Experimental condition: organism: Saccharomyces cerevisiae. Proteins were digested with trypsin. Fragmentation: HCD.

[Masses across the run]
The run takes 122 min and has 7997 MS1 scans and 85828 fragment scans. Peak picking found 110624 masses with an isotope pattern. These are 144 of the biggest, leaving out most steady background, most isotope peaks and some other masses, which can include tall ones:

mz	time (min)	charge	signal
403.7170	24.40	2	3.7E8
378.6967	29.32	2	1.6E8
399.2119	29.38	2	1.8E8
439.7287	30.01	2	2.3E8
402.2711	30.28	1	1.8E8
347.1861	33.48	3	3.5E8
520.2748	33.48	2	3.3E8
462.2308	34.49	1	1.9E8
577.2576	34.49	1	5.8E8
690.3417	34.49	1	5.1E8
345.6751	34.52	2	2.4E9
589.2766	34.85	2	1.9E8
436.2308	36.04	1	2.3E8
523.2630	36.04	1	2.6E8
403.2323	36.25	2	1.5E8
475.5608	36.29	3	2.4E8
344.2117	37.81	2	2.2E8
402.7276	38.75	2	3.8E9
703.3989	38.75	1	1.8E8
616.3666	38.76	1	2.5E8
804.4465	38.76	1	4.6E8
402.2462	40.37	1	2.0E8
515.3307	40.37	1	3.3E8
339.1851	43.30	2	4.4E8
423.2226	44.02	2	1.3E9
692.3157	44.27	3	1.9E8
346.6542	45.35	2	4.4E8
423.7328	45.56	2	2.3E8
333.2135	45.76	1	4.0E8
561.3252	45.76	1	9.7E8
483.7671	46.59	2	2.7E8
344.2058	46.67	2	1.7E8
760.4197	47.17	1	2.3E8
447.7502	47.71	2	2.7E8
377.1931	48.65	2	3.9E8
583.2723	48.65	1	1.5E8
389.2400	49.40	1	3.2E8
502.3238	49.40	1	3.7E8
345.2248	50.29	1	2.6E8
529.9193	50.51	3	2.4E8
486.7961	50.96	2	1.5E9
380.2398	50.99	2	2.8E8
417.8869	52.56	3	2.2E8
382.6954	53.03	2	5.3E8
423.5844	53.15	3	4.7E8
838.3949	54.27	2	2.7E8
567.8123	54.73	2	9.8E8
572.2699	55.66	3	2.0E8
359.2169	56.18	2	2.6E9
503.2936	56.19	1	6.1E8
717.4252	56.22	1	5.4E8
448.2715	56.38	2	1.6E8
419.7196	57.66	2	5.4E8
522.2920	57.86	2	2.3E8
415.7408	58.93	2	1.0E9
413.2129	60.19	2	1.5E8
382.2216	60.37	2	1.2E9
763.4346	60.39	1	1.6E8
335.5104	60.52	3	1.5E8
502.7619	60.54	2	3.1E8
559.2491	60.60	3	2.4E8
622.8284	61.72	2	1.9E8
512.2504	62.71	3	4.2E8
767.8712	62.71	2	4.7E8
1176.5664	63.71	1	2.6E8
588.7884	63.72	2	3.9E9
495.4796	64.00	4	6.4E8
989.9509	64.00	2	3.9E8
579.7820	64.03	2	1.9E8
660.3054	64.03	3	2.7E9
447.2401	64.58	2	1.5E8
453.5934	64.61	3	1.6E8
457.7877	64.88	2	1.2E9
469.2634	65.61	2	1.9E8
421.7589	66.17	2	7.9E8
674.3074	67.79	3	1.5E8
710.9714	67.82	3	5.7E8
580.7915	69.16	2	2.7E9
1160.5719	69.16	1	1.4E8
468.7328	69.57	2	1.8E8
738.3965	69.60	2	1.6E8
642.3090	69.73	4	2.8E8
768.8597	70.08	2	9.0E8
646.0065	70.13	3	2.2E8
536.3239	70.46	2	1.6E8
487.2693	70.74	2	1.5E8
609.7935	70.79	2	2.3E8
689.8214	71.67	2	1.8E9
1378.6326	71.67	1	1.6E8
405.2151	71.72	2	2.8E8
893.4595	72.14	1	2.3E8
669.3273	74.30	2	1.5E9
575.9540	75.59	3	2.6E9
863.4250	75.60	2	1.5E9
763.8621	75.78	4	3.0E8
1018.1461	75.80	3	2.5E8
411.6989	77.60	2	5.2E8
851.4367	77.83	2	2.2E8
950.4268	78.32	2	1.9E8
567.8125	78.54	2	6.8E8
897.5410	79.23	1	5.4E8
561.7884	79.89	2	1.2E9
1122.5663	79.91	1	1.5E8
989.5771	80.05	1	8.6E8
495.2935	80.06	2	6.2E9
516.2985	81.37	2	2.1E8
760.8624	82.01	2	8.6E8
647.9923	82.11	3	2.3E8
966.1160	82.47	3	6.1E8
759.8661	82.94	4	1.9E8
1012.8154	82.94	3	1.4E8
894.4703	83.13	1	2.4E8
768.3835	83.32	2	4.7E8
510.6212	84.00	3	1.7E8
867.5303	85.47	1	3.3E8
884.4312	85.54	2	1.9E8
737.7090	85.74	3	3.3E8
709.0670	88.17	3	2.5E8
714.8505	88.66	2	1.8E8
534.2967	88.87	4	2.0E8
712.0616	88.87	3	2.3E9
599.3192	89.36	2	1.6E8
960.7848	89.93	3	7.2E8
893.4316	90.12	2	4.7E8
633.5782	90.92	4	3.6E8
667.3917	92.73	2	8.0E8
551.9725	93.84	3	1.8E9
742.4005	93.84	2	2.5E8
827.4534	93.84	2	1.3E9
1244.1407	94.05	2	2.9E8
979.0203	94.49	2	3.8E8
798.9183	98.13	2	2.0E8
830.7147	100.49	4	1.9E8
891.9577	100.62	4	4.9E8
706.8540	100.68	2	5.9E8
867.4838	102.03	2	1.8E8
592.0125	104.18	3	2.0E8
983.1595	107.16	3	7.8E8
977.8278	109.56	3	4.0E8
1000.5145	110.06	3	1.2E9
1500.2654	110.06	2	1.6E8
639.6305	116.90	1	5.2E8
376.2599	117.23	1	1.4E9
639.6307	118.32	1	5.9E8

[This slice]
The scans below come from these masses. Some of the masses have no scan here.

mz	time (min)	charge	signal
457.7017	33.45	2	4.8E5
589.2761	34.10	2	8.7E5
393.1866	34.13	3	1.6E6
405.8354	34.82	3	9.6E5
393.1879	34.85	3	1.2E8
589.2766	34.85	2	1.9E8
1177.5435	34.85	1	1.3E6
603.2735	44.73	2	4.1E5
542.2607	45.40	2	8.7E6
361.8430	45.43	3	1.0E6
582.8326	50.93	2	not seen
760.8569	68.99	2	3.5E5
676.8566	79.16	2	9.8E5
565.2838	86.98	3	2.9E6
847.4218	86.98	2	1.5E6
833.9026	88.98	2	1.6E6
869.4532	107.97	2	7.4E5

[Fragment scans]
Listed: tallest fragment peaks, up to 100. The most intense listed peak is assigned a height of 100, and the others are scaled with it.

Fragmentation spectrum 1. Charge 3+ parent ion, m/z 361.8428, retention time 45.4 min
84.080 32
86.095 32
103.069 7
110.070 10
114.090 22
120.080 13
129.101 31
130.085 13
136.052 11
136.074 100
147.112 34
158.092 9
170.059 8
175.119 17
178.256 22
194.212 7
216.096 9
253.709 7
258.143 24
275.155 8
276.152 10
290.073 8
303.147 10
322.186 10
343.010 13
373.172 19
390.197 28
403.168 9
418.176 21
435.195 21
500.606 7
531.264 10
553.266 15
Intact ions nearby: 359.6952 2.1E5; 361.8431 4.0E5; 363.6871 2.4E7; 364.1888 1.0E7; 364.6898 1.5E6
What each peak is: y1 +K 147.112 | y2 +E 276.152 | y3 +N 390.197 | y4 +Y 553.266 | b2 +KC[+71.0371] 303.147 | b3 +D 418.176 | b4 +I 531.264 | y1-H2O 129.101 | y1-NH3 130.085 | y2-H2O 258.143 | y3-NH3 373.172 | a2 275.155 | K-NH3 immonium 84.080 | L/I immonium 86.095 | Y immonium 136.074
Sequence: KC[+71.0371]DIYNEK
ID confidence: 0.90

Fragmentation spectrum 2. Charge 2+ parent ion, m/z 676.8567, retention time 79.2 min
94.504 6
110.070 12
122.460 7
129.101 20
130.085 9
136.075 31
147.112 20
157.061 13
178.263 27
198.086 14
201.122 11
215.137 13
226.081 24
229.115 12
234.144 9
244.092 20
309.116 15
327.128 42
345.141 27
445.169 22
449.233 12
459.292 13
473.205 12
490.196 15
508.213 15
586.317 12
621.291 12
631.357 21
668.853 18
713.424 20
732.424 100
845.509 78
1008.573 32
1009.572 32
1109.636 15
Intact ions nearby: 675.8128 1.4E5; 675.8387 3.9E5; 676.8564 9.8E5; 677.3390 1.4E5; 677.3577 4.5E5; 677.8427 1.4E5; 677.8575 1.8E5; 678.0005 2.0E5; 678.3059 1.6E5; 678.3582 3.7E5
What each peak is: y1 +K 147.112 | y5 459.292 | y8 +TTA 732.424 | y9 +I 845.509 | y10 +Y 1008.573 | y11 +T 1109.636 | b2 +(ac)-SN 244.092 | b3 +T 345.141 | b5 +YI 621.291 | y1-H2O 129.101 | y1-NH3 130.085 | b2-H2O 226.081 | b3-H2O 327.128 | b4-H2O 490.196 | internal IT 215.137 | Y immonium 136.075 | y10 isotope 1009.572
Sequence: (ac)-SNTYITTAGAALK
ID confidence: 0.90

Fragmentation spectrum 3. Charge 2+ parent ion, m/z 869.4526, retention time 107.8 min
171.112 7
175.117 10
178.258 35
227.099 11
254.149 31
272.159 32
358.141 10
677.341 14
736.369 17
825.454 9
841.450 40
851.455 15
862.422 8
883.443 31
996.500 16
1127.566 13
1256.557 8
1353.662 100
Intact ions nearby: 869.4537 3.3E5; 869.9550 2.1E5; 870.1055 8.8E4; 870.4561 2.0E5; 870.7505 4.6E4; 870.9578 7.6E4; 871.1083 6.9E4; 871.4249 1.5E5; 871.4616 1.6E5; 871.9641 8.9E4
What each peak is: y1 +R 175.117 | y6 736.369 | y7 +F 883.443 | y9 +MI 1127.566 | y11 +PE 1353.662 | y11 2+ 677.341 | b2 +GL 171.112 | b3 +T 272.159 | b3-H2O 254.149 | internal PEM 358.141
Sequence: GLTLPEMIFGNNYIR
ID confidence: 0.99

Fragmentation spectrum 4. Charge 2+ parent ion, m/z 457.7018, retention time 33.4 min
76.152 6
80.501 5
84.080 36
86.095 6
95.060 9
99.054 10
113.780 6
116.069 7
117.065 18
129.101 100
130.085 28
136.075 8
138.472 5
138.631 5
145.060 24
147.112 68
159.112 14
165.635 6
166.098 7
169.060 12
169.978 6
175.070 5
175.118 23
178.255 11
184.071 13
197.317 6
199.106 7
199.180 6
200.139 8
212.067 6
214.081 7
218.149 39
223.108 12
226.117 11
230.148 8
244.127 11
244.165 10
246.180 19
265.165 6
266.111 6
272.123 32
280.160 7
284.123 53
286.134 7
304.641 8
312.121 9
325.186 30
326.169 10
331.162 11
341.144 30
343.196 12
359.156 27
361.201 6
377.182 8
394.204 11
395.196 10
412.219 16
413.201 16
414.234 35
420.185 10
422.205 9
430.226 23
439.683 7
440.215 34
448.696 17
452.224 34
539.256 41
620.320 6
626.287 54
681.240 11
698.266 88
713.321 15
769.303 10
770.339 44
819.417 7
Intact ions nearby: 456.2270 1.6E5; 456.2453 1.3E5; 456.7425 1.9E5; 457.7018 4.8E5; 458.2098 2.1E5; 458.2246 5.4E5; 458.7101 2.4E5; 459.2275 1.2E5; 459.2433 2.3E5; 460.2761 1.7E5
What each peak is: y1 +R 175.118 | y4 +GGY 452.224 | y5 +S 539.256 | y6 +S 626.287 | y7 +S 713.321 | y8 +G 770.339 | b2 +GS 145.060 | y6-H2O 2+ 304.641 | y9-H2O 2+ 420.185 | b3-H2O 184.071 | a2 117.065 | precursor-H2O 2+ 448.696 | Y immonium 136.075
Sequence: GSGSSSGGYR
ID confidence: 0.99

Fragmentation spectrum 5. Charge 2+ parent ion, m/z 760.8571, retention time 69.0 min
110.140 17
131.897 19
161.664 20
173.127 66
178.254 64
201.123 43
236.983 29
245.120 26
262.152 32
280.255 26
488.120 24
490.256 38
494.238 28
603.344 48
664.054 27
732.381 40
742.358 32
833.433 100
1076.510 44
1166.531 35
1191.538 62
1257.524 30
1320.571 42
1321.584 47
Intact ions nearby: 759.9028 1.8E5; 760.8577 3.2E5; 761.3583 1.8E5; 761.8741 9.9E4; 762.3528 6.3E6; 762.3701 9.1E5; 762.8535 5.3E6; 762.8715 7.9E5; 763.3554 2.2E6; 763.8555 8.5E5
What each peak is: y2 +SR 262.152 | y4 +EV 490.256 | y5 +I 603.344 | y6 +E 732.381 | y7 +T 833.433 | y9 +NE 1076.510 | y10 +D 1191.538 | y11 +E 1320.571 | b2 +SL 201.123 | y2-NH3 245.120 | a2 173.127 | y11 isotope 1321.584
Sequence: SLEDNETEIEVSR
ID confidence: 0.99

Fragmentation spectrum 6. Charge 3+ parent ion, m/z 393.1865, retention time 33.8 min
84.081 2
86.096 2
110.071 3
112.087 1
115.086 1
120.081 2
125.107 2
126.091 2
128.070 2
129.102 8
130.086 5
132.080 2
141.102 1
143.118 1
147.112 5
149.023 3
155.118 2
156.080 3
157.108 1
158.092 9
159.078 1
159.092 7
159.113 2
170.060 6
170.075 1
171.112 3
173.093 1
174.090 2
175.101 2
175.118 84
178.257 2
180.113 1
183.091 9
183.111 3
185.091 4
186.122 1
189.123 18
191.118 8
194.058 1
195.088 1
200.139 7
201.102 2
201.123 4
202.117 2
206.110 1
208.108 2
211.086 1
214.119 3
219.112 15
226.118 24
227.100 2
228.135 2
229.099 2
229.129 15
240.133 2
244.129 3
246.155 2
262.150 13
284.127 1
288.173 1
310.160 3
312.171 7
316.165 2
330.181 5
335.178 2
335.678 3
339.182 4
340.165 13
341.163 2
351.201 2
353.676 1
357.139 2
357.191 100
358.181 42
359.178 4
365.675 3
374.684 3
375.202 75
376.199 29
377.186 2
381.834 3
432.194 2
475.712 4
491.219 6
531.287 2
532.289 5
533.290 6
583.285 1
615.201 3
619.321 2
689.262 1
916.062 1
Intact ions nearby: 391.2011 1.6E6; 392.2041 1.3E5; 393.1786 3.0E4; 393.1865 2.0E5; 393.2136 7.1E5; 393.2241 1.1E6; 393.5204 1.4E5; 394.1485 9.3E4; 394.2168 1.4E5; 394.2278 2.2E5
What each peak is: y1 +R 175.118 | y2 +S 262.150 | y4 +ND 491.219 | y5 +K 619.321 | y5 2+ 310.160 | y6 2+ +E 374.684 | y7 2+ +D 432.194 | y8 2+ +S 475.712 | b2 +NL 228.135 | y1-H2O 157.108 | y1-NH3 158.092 | y6-H2O 2+ 365.675 | a2 200.139 | K-NH3 immonium 84.081 | L/I immonium 86.096 | R-NH3 immonium 112.087
Sequence: NLSDEKNDSR
ID confidence: 0.99

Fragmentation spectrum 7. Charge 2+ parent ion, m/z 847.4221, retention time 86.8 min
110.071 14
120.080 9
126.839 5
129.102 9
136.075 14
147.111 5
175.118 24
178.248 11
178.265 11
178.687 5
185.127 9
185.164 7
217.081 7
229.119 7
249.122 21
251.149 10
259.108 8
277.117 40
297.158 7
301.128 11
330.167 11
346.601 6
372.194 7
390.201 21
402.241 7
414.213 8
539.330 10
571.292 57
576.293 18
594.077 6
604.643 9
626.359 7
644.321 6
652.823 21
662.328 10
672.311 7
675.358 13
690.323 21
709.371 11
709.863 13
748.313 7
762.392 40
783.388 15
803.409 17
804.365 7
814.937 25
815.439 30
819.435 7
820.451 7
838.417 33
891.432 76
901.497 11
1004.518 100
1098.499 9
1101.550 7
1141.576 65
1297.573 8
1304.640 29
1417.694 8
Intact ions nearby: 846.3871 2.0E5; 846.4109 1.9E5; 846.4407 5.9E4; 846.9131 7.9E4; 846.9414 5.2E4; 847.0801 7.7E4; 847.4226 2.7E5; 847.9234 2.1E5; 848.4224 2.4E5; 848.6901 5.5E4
What each peak is: y1 +R 175.118 | y3 +NI 402.241 | y4 +C[+71.0371] 576.293 | y5 +V 675.358 | y6 +S 762.392 | y7 +E 891.432 | y8 +L 1004.518 | y9 +H 1141.576 | y9 2+ 571.292 | y10 +Y 1304.640 | y10 2+ 652.823 | y11 2+ +L 709.371 | b2 +EF 277.117 | b3 +L 390.201 | b5 +YH 690.323 | b6 +L 803.409 | b2-H2O 259.108 | b3-H2O 372.194 | b5-H2O 672.311 | a2 249.122 | a5 662.328 | precursor-H2O 2+ 838.417 | internal ES 217.081 | internal HL 251.149 | internal YH 301.128 | internal LES 330.167 | internal LYH 414.213 | H immonium 110.071 | F immonium 120.080 | Y immonium 136.075
Sequence: EFLYHLESVC[+71.0371]NIR
ID confidence: 0.90

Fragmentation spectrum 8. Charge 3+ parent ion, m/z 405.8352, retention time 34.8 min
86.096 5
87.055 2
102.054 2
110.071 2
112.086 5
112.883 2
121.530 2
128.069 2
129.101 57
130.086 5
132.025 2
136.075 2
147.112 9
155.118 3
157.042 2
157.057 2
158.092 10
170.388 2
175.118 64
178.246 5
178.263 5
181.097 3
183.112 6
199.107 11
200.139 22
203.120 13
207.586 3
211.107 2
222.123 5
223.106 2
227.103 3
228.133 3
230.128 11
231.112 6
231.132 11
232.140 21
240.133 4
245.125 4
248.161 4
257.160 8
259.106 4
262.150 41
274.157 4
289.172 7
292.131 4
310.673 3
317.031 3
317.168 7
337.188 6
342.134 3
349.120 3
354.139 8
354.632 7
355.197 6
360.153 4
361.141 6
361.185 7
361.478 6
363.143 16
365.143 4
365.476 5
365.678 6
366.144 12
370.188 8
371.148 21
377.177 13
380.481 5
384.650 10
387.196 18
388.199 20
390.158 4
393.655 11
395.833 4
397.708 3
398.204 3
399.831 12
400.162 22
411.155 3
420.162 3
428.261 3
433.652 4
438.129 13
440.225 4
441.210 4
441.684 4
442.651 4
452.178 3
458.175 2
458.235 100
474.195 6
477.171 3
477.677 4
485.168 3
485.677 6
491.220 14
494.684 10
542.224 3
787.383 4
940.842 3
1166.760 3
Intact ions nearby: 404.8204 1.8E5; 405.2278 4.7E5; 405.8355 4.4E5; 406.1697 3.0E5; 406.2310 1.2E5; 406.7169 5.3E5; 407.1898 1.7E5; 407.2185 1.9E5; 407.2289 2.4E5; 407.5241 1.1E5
Against scan 6, this peptide measures about 37.95 Da heavier. The peaks in common include scan 6's b2, y1, y2 and y4. Moved by the same mass, divided by the ion's charge: that scan's y6 2+ to 393.655, y8 2+ to 494.684.
What each peak is: y1 +R 175.118 | y2 +S 262.150 | y3 +D 377.177 | y4 +N 491.220 | y6 2+ +E(ca)K 393.655 | y8 2+ +SD 494.684 | b2 +NL 228.133 | b6 2+ 363.143 | b7 2+ +N 420.162 | b8 2+ +D 477.677 | y1-NH3 158.092 | y2-NH3 245.125 | y3-NH3 360.153 | y4-NH3 474.195 | y6-H2O 2+ 384.650 | y7-NH3 2+ 442.651 | y8-H2O 2+ 485.677 | y9-H2O 2+ 542.224 | b2-NH3 211.107 | b6-H2O 2+ 354.139 | b6-NH3 2+ 354.632 | b7-H2O 2+ 411.155 | a1 87.055 | a2 200.139 | precursor-H2O 3+ 399.831 | precursor-NH3 3+ 400.162 | L/I immonium 86.096 | R-NH3 immonium 112.086
Sequence: NLSDEKNDSR with a calcium ion in place of two protons (+37.947 Da) (unlocalised)
ID confidence: 0.90

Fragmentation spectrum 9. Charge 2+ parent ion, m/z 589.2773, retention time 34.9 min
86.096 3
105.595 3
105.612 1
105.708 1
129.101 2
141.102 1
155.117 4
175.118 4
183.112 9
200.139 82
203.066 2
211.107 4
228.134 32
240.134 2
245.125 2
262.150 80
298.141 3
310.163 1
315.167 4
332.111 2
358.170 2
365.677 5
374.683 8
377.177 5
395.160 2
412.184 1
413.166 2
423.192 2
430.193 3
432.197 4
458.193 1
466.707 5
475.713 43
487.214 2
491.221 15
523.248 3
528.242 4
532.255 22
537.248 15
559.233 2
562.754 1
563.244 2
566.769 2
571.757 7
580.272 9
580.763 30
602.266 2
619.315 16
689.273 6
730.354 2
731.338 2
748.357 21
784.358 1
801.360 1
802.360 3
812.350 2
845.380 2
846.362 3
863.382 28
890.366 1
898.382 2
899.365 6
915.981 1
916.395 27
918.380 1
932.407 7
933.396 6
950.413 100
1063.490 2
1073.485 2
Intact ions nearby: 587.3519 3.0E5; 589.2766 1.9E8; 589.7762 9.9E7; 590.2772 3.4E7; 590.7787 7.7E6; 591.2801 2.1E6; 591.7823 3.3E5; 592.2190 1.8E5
Same neutral mass as scan 6, in a different charge state. Recurring here: scan 6's y1, y2, y4, y5, y5 2+, y6 2+, y7 2+ and y8 2+.
What each peak is: y1 +R 175.118 | y2 +S 262.150 | y3 +D 377.177 | y4 +N 491.221 | y5 +K 619.315 | y5 2+ 310.163 | y6 +E 748.357 | y6 2+ 374.683 | y7 +D 863.382 | y7 2+ 432.197 | y8 +S 950.413 | y8 2+ 475.713 | y9 +L 1063.490 | y9 2+ 532.255 | b2 +NL 228.134 | b3 +S 315.167 | b4 +D 430.193 | b5 +E 559.233 | b7 +KN 801.360 | b8 +D 916.395 | y2-NH3 245.125 | y6-H2O 730.354 | y6-NH3 731.338 | y6-H2O 2+ 365.677 | y7-H2O 845.380 | y7-NH3 846.362 | y7-H2O 2+ 423.192 | y8-H2O 932.407 | y8-NH3 933.396 | y8-H2O 2+ 466.707 | y9-H2O 2+ 523.248 | b2-NH3 211.107 | b3-NH3 298.141 | b4-H2O 412.184 | b4-NH3 413.166 | b7-NH3 784.358 | b8-H2O 898.382 | b8-NH3 899.365 | a2 200.139 | precursor-H2O 2+ 580.272 | precursor-NH3 2+ 580.763 | internal SD 203.066 | internal SDE 332.111 | internal KND 358.170 | internal DEKN 487.214 | L/I immonium 86.096
Sequence: NLSDEKNDSR
ID confidence: 0.99

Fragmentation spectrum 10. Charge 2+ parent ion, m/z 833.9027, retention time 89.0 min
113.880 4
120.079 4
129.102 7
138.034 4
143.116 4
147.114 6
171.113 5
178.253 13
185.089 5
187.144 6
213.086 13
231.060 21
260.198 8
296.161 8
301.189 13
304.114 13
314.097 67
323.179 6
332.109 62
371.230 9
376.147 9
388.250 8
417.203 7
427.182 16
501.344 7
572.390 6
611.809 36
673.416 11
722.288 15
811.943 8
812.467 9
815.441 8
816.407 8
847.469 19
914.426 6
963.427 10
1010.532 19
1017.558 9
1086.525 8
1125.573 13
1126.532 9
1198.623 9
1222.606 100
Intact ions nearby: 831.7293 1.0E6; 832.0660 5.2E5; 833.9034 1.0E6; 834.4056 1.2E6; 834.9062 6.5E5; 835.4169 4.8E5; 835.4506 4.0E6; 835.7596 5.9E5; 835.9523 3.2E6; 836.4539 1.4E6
What each peak is: y1 +K 147.114 | y2 +L 260.198 | y3 +Q 388.250 | y4 +I 501.344 | y6 +TA 673.416 | y7 +C[+71.0371] 847.469 | y8 +Y 1010.532 | y9 +D 1125.573 | y10 +P 1222.606 | y10 2+ 611.809 | b2 +DD 231.060 | b3 +T 332.109 | y1-H2O 129.102 | y3-NH3 371.230 | b3-H2O 314.097 | b4-H2O 427.182 | a3 304.114 | internal PD 213.086 | internal PDY 376.147
Sequence: DDTLPDYC[+71.0371]TAIQLK
ID confidence: 0.90

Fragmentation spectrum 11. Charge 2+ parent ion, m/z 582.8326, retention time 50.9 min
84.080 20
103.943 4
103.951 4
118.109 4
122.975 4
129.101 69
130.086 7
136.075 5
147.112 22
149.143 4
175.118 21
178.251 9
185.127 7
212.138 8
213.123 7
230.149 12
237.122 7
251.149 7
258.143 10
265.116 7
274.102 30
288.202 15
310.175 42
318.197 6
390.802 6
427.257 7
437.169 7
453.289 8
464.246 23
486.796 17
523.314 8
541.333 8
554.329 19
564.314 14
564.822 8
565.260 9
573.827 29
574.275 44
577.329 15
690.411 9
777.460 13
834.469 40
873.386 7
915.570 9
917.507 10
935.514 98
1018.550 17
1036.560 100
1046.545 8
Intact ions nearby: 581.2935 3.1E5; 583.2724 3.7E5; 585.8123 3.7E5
What each peak is: y1 +R 175.118 | y4 +TST 464.246 | y5 +I 577.329 | y6 +L 690.411 | y8 +GS 834.469 | y9 +T 935.514 | y10 +T 1036.560 | b2 +KT 230.149 | y9-H2O 917.507 | y10-H2O 1018.550 | b2-H2O 212.138 | b2-NH3 213.123 | precursor-H2O 2+ 573.827 | internal GSL 258.143 | K-NH3 immonium 84.080
Sequence: KTTGSLITSTR
ID confidence: 0.99

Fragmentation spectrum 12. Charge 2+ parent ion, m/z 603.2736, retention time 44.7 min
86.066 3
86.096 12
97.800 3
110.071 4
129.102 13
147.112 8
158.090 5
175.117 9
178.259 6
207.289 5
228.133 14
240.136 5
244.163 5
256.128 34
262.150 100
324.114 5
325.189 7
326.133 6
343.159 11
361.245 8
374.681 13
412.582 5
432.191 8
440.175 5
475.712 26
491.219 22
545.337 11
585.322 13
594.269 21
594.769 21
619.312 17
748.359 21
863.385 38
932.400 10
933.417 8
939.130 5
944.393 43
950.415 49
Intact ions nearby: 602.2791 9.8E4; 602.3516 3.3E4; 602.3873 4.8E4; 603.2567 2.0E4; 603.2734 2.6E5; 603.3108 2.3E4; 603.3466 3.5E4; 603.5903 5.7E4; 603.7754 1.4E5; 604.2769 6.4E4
Compared with scan 9, the neutral mass is about 27.99 Da heavier. Shared peaks include scan 9's y4, y5, y6, y6 2+, y7, y7 2+, y8 and y8 2+. Shifted by that mass: scan 9's b2 to 256.128, b3 to 343.159, b8 to 944.393.
What each peak is: y1 +R 175.117 | y2 +S 262.150 | y4 +ND 491.219 | y5 +K 619.312 | y6 +E 748.359 | y6 2+ 374.681 | y7 +D 863.385 | y7 2+ 432.191 | y8 +S 950.415 | y8 2+ 475.712 | b2 +(fo)-NL 256.128 | b3 +S 343.159 | b8 944.393 | y1-NH3 158.090 | y8-H2O 932.400 | b3-NH3 326.133 | b4-H2O 440.175 | a2 228.133 | precursor-H2O 2+ 594.269 | L/I immonium 86.096 | precursor-H2O 2+ isotope 594.769
Sequence: (fo)-NLSDEKNDSR
ID confidence: 0.85

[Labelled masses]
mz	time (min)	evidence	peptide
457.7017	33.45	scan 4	GSGSSSGGYR
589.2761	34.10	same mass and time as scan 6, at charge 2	NLSDEKNDSR
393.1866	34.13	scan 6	NLSDEKNDSR
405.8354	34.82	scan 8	NLSDEKNDSR, carrying a calcium ion in place of two protons (+37.947 Da) at an undetermined site
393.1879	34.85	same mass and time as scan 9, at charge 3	NLSDEKNDSR
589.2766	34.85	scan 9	NLSDEKNDSR
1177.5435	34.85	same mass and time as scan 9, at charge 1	NLSDEKNDSR
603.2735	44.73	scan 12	(fo)-NLSDEKNDSR
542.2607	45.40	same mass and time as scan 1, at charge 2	KC[+71.0371]DIYNEK
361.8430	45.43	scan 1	KC[+71.0371]DIYNEK
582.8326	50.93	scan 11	KTTGSLITSTR
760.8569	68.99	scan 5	SLEDNETEIEVSR
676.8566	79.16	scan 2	(ac)-SNTYITTAGAALK
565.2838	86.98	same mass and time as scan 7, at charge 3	EFLYHLESVC[+71.0371]NIR
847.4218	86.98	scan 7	EFLYHLESVC[+71.0371]NIR
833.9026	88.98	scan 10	DDTLPDYC[+71.0371]TAIQLK
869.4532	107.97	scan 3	GLTLPEMIFGNNYIR